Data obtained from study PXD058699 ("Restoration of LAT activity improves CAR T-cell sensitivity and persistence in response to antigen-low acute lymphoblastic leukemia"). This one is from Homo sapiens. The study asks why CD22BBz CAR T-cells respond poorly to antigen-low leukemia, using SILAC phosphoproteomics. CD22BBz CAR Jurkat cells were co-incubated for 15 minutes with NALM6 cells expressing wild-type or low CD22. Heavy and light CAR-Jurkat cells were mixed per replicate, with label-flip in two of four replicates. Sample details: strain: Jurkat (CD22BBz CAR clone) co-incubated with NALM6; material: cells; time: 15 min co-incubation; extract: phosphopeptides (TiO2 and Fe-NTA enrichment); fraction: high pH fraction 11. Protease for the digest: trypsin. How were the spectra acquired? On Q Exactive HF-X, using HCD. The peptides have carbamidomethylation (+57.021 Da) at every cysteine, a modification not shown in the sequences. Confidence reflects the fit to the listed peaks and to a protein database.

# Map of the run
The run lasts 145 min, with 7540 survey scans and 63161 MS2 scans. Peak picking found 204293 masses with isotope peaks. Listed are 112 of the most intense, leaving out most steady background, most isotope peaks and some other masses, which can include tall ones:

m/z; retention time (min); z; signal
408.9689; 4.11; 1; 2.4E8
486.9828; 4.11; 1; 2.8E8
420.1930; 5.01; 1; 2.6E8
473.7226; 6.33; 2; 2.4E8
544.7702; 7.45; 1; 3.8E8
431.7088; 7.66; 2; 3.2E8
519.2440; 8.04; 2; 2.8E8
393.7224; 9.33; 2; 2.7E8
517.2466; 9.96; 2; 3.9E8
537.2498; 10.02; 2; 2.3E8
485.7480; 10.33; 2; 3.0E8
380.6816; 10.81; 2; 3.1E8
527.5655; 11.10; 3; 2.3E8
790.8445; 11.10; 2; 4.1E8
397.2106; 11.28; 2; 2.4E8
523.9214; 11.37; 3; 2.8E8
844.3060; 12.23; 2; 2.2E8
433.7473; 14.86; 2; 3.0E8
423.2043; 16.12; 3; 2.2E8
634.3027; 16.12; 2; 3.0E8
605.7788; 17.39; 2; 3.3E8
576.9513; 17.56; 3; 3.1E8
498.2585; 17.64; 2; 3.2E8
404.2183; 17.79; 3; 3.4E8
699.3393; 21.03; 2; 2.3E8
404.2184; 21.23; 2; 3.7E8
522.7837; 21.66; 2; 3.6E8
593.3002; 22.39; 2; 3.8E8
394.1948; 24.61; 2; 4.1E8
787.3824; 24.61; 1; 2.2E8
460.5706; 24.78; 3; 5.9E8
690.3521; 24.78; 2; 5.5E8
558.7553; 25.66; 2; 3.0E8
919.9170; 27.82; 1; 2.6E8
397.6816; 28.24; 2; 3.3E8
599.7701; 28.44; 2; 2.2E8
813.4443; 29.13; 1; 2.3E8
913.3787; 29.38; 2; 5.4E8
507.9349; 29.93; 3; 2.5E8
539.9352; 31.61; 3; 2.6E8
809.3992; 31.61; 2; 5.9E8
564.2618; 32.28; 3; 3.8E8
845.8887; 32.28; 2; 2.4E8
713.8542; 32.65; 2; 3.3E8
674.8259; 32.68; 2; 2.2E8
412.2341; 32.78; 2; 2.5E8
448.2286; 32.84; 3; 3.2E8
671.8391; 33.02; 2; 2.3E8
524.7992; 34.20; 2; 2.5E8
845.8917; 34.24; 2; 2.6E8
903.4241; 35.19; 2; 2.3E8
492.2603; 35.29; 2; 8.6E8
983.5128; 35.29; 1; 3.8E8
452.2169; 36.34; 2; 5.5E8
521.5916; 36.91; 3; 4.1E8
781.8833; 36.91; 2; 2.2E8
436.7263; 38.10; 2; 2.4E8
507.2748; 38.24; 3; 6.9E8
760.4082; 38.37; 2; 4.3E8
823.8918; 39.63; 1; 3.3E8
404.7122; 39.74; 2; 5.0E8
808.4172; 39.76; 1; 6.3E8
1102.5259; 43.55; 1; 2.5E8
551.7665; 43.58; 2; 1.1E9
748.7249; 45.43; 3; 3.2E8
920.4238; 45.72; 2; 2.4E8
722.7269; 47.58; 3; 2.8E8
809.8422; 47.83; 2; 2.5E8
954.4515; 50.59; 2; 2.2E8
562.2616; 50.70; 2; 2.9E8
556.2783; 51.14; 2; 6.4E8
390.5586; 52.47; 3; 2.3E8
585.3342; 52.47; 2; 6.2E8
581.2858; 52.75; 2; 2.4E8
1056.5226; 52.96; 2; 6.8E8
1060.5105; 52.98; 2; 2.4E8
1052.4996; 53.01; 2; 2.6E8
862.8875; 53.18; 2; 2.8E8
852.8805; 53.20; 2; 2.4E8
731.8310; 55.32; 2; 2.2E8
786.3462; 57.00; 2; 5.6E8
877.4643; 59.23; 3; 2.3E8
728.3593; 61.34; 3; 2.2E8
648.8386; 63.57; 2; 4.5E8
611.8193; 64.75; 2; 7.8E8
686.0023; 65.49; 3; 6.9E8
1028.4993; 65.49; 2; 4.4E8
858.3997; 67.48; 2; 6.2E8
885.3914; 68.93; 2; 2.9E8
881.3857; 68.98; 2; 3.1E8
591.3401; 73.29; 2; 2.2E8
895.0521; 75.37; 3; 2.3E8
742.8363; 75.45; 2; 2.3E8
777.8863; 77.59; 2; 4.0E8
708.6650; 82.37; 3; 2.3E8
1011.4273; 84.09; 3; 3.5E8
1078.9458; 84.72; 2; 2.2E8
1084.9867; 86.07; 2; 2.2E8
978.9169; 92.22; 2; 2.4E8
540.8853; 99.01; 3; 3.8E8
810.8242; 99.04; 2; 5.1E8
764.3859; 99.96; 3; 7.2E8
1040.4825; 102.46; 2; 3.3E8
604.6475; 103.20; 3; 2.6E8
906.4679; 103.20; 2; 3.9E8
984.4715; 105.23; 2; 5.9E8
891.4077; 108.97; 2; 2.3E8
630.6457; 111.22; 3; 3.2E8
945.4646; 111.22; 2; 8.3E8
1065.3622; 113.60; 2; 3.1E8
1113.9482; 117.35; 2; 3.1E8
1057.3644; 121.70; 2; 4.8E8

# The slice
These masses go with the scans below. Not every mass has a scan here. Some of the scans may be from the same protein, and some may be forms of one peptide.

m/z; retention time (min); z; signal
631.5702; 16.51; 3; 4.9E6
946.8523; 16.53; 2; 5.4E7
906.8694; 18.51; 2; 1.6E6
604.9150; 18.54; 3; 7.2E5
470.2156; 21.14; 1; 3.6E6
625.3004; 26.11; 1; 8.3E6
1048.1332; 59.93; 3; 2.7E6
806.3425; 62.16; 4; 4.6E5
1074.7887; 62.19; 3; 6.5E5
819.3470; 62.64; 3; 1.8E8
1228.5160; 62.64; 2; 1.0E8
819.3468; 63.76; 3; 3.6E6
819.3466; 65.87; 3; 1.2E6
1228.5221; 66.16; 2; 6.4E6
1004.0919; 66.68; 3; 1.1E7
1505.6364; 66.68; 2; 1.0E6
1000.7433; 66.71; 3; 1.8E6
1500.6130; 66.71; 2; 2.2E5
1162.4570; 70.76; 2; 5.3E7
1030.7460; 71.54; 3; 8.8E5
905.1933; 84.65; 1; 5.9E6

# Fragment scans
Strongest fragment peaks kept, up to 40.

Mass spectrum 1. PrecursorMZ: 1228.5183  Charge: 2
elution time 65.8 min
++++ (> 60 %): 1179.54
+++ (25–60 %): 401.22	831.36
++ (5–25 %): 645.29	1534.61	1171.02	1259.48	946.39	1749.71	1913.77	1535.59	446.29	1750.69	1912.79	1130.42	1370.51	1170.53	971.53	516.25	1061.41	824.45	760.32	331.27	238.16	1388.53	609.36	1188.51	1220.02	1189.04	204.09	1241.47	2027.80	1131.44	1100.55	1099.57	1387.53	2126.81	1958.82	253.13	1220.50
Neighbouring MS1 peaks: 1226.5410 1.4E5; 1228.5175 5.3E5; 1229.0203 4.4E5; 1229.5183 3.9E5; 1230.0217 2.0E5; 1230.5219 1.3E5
Interpretation: K(+4)VVDYSQFQES(ph)DDADEDYGR(+6) [very strong]
Protein: Nuclear ubiquitous casein and cyclin-dependent kinase substrate 1 (NUCKS1, Q9H1E3)
Peak assignments:
- y2, 238.16
- b3, 331.27
- y3, 401.22
- b4, 446.29
- y4, 516.25
- b5, 609.36
- y5, 645.29
- y6, 760.32
- b7, 824.45
- y7, 831.36
- y8, 946.39
- b8, 971.53
- y9, 1061.41
- b9, 1099.57
- y10-H3PO4, 1130.42
- p-H3PO4++, 1179.54
- y11-H3PO4, 1259.48
- y12-H3PO4, 1387.53
- y12-H3PO4 iso1, 1388.53
- y13-H3PO4, 1534.61
- y15-H3PO4, 1749.71
- y17-H3PO4, 2027.80

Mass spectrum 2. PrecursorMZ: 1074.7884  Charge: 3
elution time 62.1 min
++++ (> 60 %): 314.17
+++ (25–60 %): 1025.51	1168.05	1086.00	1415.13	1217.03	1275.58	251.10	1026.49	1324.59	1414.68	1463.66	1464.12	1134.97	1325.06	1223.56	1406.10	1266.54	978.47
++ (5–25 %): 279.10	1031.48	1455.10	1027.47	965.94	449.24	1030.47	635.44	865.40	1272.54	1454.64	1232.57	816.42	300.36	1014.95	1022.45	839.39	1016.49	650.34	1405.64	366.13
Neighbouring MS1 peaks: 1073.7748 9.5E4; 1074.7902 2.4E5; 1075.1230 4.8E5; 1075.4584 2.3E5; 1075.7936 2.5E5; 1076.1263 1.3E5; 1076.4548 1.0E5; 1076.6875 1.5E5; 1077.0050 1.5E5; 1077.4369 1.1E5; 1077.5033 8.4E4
Interpretation: VVDYSQFQES(ph)DDADEDYGR(+6)DS(ph)GPPTK(+4)K(+4) [moderate]; alternatively VVDYSQFQES(ph)DDADEDY(ph)GR(+6)DSGPPTK(+4)K(+4) [very weak]; alternatively VVDYSQFQES(ph)DDADEDYGR(+6)DSGPPT(ph)K(+4)K(+4) [very weak]
Protein: Nuclear ubiquitous casein and cyclin-dependent kinase substrate 1 (NUCKS1, Q9H1E3)
Peak assignments (best match):
- b3, 314.17
- int. DYS, 366.13
- y6, 635.44
- y11++, 650.34
- y15-H3PO4++, 816.42
- b7, 839.39
- y15++, 865.40
- y18-H3PO4++, 1014.95
- y21-H3PO4++, 1217.03
- y23-H3PO4++, 1324.59
- y24-H3PO4++, 1406.10
- y12, 1414.68
- y24++, 1455.10

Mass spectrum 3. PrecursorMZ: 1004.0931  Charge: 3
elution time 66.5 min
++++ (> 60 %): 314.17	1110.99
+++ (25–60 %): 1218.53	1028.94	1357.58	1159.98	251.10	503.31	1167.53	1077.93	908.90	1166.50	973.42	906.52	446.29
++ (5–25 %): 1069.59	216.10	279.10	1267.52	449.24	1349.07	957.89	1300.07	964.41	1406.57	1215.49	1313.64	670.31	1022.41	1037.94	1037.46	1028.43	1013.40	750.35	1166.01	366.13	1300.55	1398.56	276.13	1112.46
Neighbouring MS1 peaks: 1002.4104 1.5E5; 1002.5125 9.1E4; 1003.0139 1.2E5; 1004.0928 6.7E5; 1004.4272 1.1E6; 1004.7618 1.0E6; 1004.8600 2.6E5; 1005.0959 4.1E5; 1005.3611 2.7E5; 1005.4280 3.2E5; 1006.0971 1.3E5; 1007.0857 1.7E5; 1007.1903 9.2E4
Interpretation: VVDYSQFQESDDADEDYGR(+6)DS(ph)GPPTK(+4) [very strong]
Protein: Nuclear ubiquitous casein and cyclin-dependent kinase substrate 1 (NUCKS1, Q9H1E3)
Peak assignments:
- int. SQ, 216.10
- int. YS, 251.10
- int. QF, 276.13
- int. DY, 279.10
- b3, 314.17
- int. DYS, 366.13
- y4, 446.29
- y5, 503.31
- y6, 670.31
- y14-H3PO4++, 750.35
- y17-H3PO4++, 908.90
- y17++, 957.89
- y18-H3PO4++, 973.42
- y18-H2O++, 1013.40
- y18++, 1022.41
- y19-H3PO4++, 1037.46
- y19-NH3++, 1077.93
- y20-H3PO4++, 1110.99
- y20++, 1159.98
- b10-NH3, 1166.50
- y21-NH3++, 1215.49
- y22-H3PO4++, 1218.53
- y22++, 1267.52
- y23-H3PO4++, 1300.07
- y12-H3PO4, 1313.64
- y23++, 1349.07
- y24-H3PO4++, 1357.58
- y24++, 1406.57

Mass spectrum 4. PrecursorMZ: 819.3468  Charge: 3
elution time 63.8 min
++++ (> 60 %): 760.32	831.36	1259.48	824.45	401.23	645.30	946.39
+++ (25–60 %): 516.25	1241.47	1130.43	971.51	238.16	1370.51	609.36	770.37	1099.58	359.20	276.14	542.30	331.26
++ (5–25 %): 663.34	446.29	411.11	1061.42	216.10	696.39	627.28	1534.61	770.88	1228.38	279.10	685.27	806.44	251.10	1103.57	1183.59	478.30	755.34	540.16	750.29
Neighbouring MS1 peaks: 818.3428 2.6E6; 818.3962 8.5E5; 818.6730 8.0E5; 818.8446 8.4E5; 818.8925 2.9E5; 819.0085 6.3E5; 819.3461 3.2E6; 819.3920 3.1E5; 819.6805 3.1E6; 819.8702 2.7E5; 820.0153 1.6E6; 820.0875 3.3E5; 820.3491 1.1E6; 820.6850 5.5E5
The same neutral mass as scan 1, at another charge, but 2 min earlier. The peaks in common include that scan's y2, y3, y4, y5, y6, y7, y8 and y9.
Interpretation: K(+4)VVDYSQFQES(ph)DDADEDYGR(+6) [very strong]
Protein: Nuclear ubiquitous casein and cyclin-dependent kinase substrate 1 (NUCKS1, Q9H1E3)
Peak assignments:
- int. SQ, 216.10
- y2, 238.16
- int. YS, 251.10
- int. QF, 276.14
- int. DY, 279.10
- b3, 331.26
- y3, 401.23
- b4, 446.29
- y4, 516.25
- b5, 609.36
- y5-H2O, 627.28
- y5, 645.30
- b6, 696.39
- y6, 760.32
- b7-H2O, 806.44
- b7, 824.45
- y7, 831.36
- y8, 946.39
- b8, 971.51
- y9, 1061.42
- b9, 1099.58
- y10-H3PO4, 1130.43
- y11-H3PO4, 1259.48
- y13-H3PO4, 1534.61

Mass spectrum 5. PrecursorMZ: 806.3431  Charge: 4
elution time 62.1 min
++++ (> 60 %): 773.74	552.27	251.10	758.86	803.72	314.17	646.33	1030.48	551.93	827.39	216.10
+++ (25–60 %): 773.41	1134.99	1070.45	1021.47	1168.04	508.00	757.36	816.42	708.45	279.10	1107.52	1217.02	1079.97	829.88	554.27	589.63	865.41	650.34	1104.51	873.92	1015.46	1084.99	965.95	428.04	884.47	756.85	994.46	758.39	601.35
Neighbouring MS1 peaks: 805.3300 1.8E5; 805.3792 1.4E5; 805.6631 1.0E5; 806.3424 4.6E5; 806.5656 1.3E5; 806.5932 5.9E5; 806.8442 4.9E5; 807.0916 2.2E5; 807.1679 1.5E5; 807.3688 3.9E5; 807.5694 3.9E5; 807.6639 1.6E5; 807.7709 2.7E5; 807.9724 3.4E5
Interpretation: VVDYSQFQES(ph)DDADEDYGR(+6)DS(ph)GPPTK(+4)K(+4) [very weak]; alternatively VVDYSQFQES(ph)DDADEDYGR(+6)DSGPPT(ph)K(+4)K(+4) [very weak]
Protein: Nuclear ubiquitous casein and cyclin-dependent kinase substrate 1 (NUCKS1, Q9H1E3), if the peptide is right
Peak assignments (best match):
- b3, 314.17
- y11-H3PO4++, 601.35
- y11++, 650.34
- y15-H3PO4++, 816.42
- y14++, 829.88
- y15++, 865.41
- y16-H3PO4++, 873.92
- y21-H3PO4++, 1217.02

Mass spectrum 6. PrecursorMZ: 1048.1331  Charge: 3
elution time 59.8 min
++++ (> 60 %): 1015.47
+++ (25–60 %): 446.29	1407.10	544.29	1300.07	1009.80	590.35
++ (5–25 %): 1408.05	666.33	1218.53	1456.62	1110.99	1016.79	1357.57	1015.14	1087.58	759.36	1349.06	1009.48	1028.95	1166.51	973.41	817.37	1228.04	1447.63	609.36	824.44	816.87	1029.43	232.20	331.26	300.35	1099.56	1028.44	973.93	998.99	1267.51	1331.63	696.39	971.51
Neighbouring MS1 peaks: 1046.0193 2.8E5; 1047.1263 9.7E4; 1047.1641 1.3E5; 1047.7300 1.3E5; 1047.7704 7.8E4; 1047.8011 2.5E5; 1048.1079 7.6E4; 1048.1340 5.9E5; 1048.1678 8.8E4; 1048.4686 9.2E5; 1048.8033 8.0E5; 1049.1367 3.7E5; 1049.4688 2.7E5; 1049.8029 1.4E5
Against scan 1, this peptide measures about 686.36 Da heavier. Recurring here: that scan's b3, b4, b5, b7, b8 and b9. Moved by the same mass: that scan's y3 to 1087.58 (y10 here), y5 to 1331.63 (y12 here).
Interpretation: K(+4)VVDYSQFQES(ph)DDADEDYGR(+6)DSGPPTK(+4) [very strong]
Protein: Nuclear ubiquitous casein and cyclin-dependent kinase substrate 1 (NUCKS1, Q9H1E3)
Peak assignments:
- b2, 232.20
- b3, 331.26
- b4, 446.29
- y10++, 544.29
- y6, 590.35
- b5, 609.36
- y12++, 666.33
- b6, 696.39
- y14++, 759.36
- y15++, 816.87
- y15++ iso1, 817.37
- b7, 824.44
- b8, 971.51
- y18-H3PO4++, 973.41
- p-H3PO4+++, 1015.47
- y10, 1087.58
- b9, 1099.56
- y20-H3PO4++, 1110.99
- y22-H3PO4++, 1218.53
- b21-H3PO4++, 1228.04
- y22++, 1267.51
- b23-H3PO4++, 1300.07
- y12, 1331.63
- b23++, 1349.06
- y24-H3PO4++, 1357.57
- y25-H3PO4++, 1407.10
- b26-H3PO4++, 1447.63
- y26-H3PO4++, 1456.62

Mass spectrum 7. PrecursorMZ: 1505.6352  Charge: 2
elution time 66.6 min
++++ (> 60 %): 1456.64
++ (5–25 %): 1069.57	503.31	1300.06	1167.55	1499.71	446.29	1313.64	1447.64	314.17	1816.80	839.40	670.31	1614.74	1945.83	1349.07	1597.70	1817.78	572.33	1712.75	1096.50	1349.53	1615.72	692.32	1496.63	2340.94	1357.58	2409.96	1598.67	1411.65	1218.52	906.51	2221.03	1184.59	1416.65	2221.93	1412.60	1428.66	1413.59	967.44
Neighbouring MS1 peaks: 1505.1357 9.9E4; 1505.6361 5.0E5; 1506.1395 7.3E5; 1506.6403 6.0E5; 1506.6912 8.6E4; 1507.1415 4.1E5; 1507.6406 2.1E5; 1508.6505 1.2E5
The same neutral mass as scan 3, in a different charge state and at about the same time. The peaks in common include scan 3's b3, y4, y5, y6 and y23++.
Interpretation: VVDYSQFQESDDADEDYGR(+6)DS(ph)GPPTK(+4) [very strong]
Protein: Nuclear ubiquitous casein and cyclin-dependent kinase substrate 1 (NUCKS1, Q9H1E3)
Peak assignments:
- b3, 314.17
- y4, 446.29
- y5, 503.31
- y6-H3PO4, 572.33
- y6, 670.31
- b6, 692.32
- b7, 839.40
- y9-H3PO4, 906.51
- b8, 967.44
- y10-H3PO4, 1069.57
- b9, 1096.50
- y10, 1167.55
- y11-H3PO4, 1184.59
- y22-H3PO4++, 1218.52
- y23-H3PO4++, 1300.06
- y12-H3PO4, 1313.64
- y23++, 1349.07
- y24-H3PO4++, 1357.58
- b12, 1413.59
- y13-H3PO4, 1428.66
- p-H3PO4++, 1456.64
- p-H2O++, 1496.63
- y14-H3PO4, 1499.71
- y14, 1597.70
- y15-H3PO4, 1614.74
- y17-H3PO4, 1816.80
- y18-H3PO4, 1945.83
- b20, 2340.94
- b21-H3PO4, 2409.96

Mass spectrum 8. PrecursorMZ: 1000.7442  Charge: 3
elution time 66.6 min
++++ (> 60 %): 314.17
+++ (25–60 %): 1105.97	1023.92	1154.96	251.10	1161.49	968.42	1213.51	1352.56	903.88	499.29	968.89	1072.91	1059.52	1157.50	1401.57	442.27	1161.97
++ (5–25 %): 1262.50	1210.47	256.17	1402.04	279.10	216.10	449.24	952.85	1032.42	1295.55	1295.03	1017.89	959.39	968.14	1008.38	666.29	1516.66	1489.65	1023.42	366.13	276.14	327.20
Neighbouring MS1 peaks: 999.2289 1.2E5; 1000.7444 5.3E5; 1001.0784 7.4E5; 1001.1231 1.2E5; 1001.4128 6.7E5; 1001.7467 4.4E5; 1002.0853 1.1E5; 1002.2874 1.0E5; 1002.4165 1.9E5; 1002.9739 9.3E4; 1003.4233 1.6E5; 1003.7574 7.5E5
Compared with scan 3, the neutral mass is about 10.05 Da lighter. Shared peaks include that scan's b3. Moved by the same mass, divided by the ion's charge: that scan's y20++ to 1154.96, y22++ to 1262.50.
Interpretation: VVDYSQFQESDDADEDYGRDS(ph)GPPTK [strong]
Protein: Nuclear ubiquitous casein and cyclin-dependent kinase substrate 1 (NUCKS1, Q9H1E3)
Peak assignments:
- int. SQ, 216.10
- int. YS, 251.10
- int. QF, 276.14
- int. DY, 279.10
- b3, 314.17
- y3-H2O, 327.20
- int. DYS, 366.13
- y4, 442.27
- y5, 499.29
- y6, 666.29
- y17-H3PO4++, 903.88
- y18-H2O++, 1008.38
- y19-H3PO4++, 1032.42
- y10-H3PO4, 1059.52
- y19-NH3++, 1072.91
- y20-H3PO4++, 1105.97
- y20++, 1154.96
- y10, 1157.50
- y21-NH3++, 1210.47
- y22-H3PO4++, 1213.51
- y22++, 1262.50
- y23-H3PO4++, 1295.03
- y24-H3PO4++, 1352.56
- y12, 1401.57
- y14-H3PO4, 1489.65

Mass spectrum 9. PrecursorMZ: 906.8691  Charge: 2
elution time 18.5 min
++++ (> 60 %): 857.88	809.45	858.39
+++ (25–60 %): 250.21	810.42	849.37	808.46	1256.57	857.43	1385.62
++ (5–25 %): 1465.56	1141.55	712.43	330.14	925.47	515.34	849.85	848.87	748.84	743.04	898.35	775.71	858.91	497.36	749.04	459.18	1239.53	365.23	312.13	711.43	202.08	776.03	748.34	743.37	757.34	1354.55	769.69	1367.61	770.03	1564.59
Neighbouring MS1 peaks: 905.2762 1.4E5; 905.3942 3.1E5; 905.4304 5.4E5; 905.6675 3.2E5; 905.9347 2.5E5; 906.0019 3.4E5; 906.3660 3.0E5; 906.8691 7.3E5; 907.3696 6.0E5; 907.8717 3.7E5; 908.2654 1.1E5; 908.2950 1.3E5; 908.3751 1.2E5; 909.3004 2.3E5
Interpretation: NSQEDSEDS(ph)EDK(+4)DVK(+4) [strong]
Protein: Nuclear ubiquitous casein and cyclin-dependent kinase substrate 1 (NUCKS1, Q9H1E3)
Peak assignments:
- b2, 202.08
- y2, 250.21
- b3-H2O, 312.13
- b3, 330.14
- y3, 365.23
- b4, 459.18
- y4, 497.36
- y13-H3PO4++, 757.34
- y14++, 849.85
- p-H3PO4++, 857.88
- p-NH3++, 898.35
- y8-H3PO4, 925.47
- y10-H3PO4, 1141.55
- y10, 1239.53
- y11-H3PO4, 1256.57
- y11, 1354.55
- y12-H3PO4, 1385.62
- b13-H3PO4, 1465.56

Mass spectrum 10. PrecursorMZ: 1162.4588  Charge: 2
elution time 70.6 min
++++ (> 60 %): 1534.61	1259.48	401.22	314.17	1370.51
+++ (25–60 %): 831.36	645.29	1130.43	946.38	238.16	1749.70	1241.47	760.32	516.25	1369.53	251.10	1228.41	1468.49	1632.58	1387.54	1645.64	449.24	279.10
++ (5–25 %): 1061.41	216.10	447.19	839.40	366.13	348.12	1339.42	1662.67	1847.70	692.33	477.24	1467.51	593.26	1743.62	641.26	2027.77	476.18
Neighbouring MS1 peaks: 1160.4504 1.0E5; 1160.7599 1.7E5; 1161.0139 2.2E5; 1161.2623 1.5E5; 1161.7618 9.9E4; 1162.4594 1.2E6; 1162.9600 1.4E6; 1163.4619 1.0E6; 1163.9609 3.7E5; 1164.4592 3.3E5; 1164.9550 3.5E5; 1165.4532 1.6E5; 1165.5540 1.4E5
Against scan 4, this peptide measures about 132.12 Da lighter. The peaks in common include scan 4's y2, y3, y4, y5, y6, y7, y8 and y9. Moved by the same mass: that scan's b4 to 314.17 (b3 here), b5 to 477.24 (b4 here), b7 to 692.33 (b6 here), b8 to 839.40 (b7 here).
Interpretation: VVDYSQFQES(ph)DDADEDYGR(+6) [very strong]
Protein: Nuclear ubiquitous casein and cyclin-dependent kinase substrate 1 (NUCKS1, Q9H1E3)
Peak assignments:
- int. SQ, 216.10
- y2, 238.16
- int. YS, 251.10
- int. DY, 279.10
- b3, 314.17
- int. DYS-H2O, 348.12
- int. DYS, 366.13
- y3, 401.22
- a4, 449.24
- b4, 477.24
- y4, 516.25
- y5, 645.29
- b6, 692.33
- y6, 760.32
- y7, 831.36
- b7, 839.40
- y8, 946.38
- y9, 1061.41
- y10-H3PO4, 1130.43
- y10, 1228.41
- y11-H3PO4, 1259.48
- y12-H3PO4, 1387.54
- y12-H2O, 1467.51
- y12-NH3, 1468.49
- y13-H3PO4, 1534.61
- y13, 1632.58
- y14-H3PO4, 1662.67
- y14-NH3, 1743.62
- y15-H3PO4, 1749.70
- y17-H3PO4, 2027.77

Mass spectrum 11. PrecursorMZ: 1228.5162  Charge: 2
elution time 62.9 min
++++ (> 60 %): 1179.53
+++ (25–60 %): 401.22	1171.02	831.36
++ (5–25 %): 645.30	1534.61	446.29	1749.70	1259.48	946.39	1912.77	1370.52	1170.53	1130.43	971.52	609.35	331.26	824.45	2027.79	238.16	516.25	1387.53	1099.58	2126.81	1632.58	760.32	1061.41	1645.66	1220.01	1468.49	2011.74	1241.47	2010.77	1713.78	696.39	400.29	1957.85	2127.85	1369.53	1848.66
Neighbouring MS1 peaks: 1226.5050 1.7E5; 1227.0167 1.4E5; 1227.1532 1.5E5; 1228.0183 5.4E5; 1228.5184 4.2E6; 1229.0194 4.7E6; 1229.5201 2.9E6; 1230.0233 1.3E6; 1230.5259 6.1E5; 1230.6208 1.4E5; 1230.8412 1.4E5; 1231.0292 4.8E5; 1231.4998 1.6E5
The same neutral mass as scan 4, in a different charge state. Shared peaks include that scan's y2, y3, y4, y5, y6, y7, y8 and y9.
Interpretation: K(+4)VVDYSQFQES(ph)DDADEDYGR(+6) [very strong]
Protein: Nuclear ubiquitous casein and cyclin-dependent kinase substrate 1 (NUCKS1, Q9H1E3)
Peak assignments:
- y2, 238.16
- b3, 331.26
- y3, 401.22
- b4, 446.29
- y4, 516.25
- b5, 609.35
- y5, 645.30
- b6, 696.39
- y6, 760.32
- b7, 824.45
- y7, 831.36
- y8, 946.39
- b8, 971.52
- y9, 1061.41
- b9, 1099.58
- y10-H3PO4, 1130.43
- p-H3PO4++, 1179.53
- p-NH3++, 1220.01
- y11-H3PO4, 1259.48
- y12-H3PO4, 1387.53
- y12-NH3, 1468.49
- y13-H3PO4, 1534.61
- y13, 1632.58
- y15-H3PO4, 1749.70
- y16-H3PO4, 1912.77
- y17-H3PO4, 2027.79

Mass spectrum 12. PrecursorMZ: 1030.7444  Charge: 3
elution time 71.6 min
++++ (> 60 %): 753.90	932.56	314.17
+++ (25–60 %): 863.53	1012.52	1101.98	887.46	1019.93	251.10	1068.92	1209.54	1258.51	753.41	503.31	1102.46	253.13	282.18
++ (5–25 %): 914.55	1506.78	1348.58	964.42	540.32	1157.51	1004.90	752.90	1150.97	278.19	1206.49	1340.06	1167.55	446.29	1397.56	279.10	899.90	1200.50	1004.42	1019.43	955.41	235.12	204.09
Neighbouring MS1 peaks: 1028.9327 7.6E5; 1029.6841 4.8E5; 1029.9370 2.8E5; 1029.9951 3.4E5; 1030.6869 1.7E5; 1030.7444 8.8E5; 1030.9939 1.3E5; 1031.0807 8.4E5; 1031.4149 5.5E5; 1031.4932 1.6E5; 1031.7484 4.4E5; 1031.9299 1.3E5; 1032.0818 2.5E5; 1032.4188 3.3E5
Interpretation: VVDYSQFQES(ph)DDADEDYGR(+6)DS(ph)GPPTK(+4) [weak]; alternatively VVDYSQFQES(ph)DDADEDY(ph)GR(+6)DSGPPTK(+4) [very weak]
Protein: Nuclear ubiquitous casein and cyclin-dependent kinase substrate 1 (NUCKS1, Q9H1E3), if the peptide is right
Peak assignments (best match):
- b3, 314.17
- y4, 446.29
- y5, 503.31
- y20-H3PO4++, 1150.97
- y10, 1167.55
- y22-H3PO4++, 1258.51
- y23-H3PO4++, 1340.06
- y24-H3PO4++, 1397.56

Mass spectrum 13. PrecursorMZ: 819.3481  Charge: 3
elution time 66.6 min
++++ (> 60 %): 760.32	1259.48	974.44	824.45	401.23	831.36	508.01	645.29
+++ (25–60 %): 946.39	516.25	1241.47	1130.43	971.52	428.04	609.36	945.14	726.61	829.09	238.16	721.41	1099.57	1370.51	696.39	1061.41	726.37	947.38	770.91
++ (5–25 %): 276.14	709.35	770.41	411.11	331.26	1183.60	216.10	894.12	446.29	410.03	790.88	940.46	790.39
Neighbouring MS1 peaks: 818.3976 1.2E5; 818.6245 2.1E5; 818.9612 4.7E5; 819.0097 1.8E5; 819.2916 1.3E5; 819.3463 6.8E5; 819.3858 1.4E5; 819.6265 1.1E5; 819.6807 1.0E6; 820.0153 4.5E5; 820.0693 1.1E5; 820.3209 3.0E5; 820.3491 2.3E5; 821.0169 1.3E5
Same neutral mass as scan 1, in a different charge state. Recurring here: scan 1's y2, y3, y4, y5, y6, y7, y8 and y9.
Interpretation: K(+4)VVDYSQFQES(ph)DDADEDYGR(+6) [very strong]
Protein: Nuclear ubiquitous casein and cyclin-dependent kinase substrate 1 (NUCKS1, Q9H1E3)
Peak assignments:
- int. SQ, 216.10
- y2, 238.16
- int. QF, 276.14
- b3, 331.26
- y3, 401.23
- b4, 446.29
- y4, 516.25
- b5, 609.36
- y5, 645.29
- b6, 696.39
- y6, 760.32
- b7, 824.45
- y7, 831.36
- y8, 946.39
- b8, 971.52
- y9, 1061.41
- b9, 1099.57
- y10-H3PO4, 1130.43
- y11-H3PO4, 1259.48

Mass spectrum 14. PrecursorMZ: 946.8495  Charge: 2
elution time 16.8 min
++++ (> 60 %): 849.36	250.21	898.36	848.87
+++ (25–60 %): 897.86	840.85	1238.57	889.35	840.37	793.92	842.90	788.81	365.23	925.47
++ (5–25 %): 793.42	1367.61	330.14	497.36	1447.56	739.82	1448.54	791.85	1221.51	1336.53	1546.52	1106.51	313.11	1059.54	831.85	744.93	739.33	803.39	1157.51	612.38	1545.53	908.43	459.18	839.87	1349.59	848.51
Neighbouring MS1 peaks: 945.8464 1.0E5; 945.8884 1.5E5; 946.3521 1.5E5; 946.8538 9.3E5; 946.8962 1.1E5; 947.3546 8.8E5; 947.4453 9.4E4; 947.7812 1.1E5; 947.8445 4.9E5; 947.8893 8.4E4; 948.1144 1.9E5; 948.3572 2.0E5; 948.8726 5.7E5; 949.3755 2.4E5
Compared with scan 9, this peptide measures about 79.96 Da heavier. The peaks in common include that scan's b3, b4, y2, y3 and y4.
Interpretation: NSQEDS(ph)EDS(ph)EDK(+4)DVK(+4) [very strong]
Protein: Nuclear ubiquitous casein and cyclin-dependent kinase substrate 1 (NUCKS1, Q9H1E3)
Peak assignments:
- y2, 250.21
- b3-NH3, 313.11
- b3, 330.14
- y3, 365.23
- b4, 459.18
- y4, 497.36
- y5, 612.38
- y14-H3PO4++, 840.85
- p-H3PO4++, 897.86
- p-H3PO4++ iso1, 898.36
- y7, 908.43
- y8-H3PO4, 925.47
- y10-H3PO4, 1221.51
- y11-H3PO4, 1336.53
- b13-H3PO4, 1545.53
- y12-NH3, 1546.52

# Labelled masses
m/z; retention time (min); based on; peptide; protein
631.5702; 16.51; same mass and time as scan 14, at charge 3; NSQEDS(ph)EDS(ph)EDK(+4)DVK(+4); NUCKS1
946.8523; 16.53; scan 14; NSQEDS(ph)EDS(ph)EDK(+4)DVK(+4); NUCKS1
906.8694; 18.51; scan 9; NSQEDSEDS(ph)EDK(+4)DVK(+4); NUCKS1
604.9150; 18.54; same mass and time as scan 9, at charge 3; NSQEDSEDS(ph)EDK(+4)DVK(+4); NUCKS1
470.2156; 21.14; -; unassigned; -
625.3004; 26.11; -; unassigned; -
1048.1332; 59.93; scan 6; K(+4)VVDYSQFQES(ph)DDADEDYGR(+6)DSGPPTK(+4); NUCKS1
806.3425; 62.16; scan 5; VVDYSQFQES(ph)DDADEDYGR(+6)DS(ph)GPPTK(+4)K(+4) (only a guess); NUCKS1, if the peptide is right
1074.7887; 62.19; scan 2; VVDYSQFQES(ph)DDADEDYGR(+6)DS(ph)GPPTK(+4)K(+4) (site uncertain); NUCKS1
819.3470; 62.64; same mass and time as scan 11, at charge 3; K(+4)VVDYSQFQES(ph)DDADEDYGR(+6); NUCKS1
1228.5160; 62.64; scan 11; K(+4)VVDYSQFQES(ph)DDADEDYGR(+6); NUCKS1
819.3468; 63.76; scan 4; K(+4)VVDYSQFQES(ph)DDADEDYGR(+6); NUCKS1
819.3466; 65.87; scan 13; K(+4)VVDYSQFQES(ph)DDADEDYGR(+6); NUCKS1
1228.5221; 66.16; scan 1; K(+4)VVDYSQFQES(ph)DDADEDYGR(+6); NUCKS1
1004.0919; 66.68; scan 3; VVDYSQFQESDDADEDYGR(+6)DS(ph)GPPTK(+4); NUCKS1
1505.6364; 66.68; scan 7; VVDYSQFQESDDADEDYGR(+6)DS(ph)GPPTK(+4); NUCKS1
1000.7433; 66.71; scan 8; VVDYSQFQESDDADEDYGRDS(ph)GPPTK; NUCKS1
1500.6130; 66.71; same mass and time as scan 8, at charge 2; VVDYSQFQESDDADEDYGRDS(ph)GPPTK; NUCKS1
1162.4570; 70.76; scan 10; VVDYSQFQES(ph)DDADEDYGR(+6); NUCKS1
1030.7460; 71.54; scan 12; VVDYSQFQES(ph)DDADEDYGR(+6)DS(ph)GPPTK(+4) (only a guess); NUCKS1, if the peptide is right
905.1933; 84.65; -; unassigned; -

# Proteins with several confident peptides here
- Scans 1, 2, 3, 4, 6, 7, 8, 9, 10, 11, 13 and 14: 6 peptides of Nuclear ubiquitous casein and cyclin-dependent kinase substrate 1 (NUCKS1, Q9H1E3). These scans cover residues 9-36 and 53-67 of its 243 residues. Scans 5 and 12 may belong here too.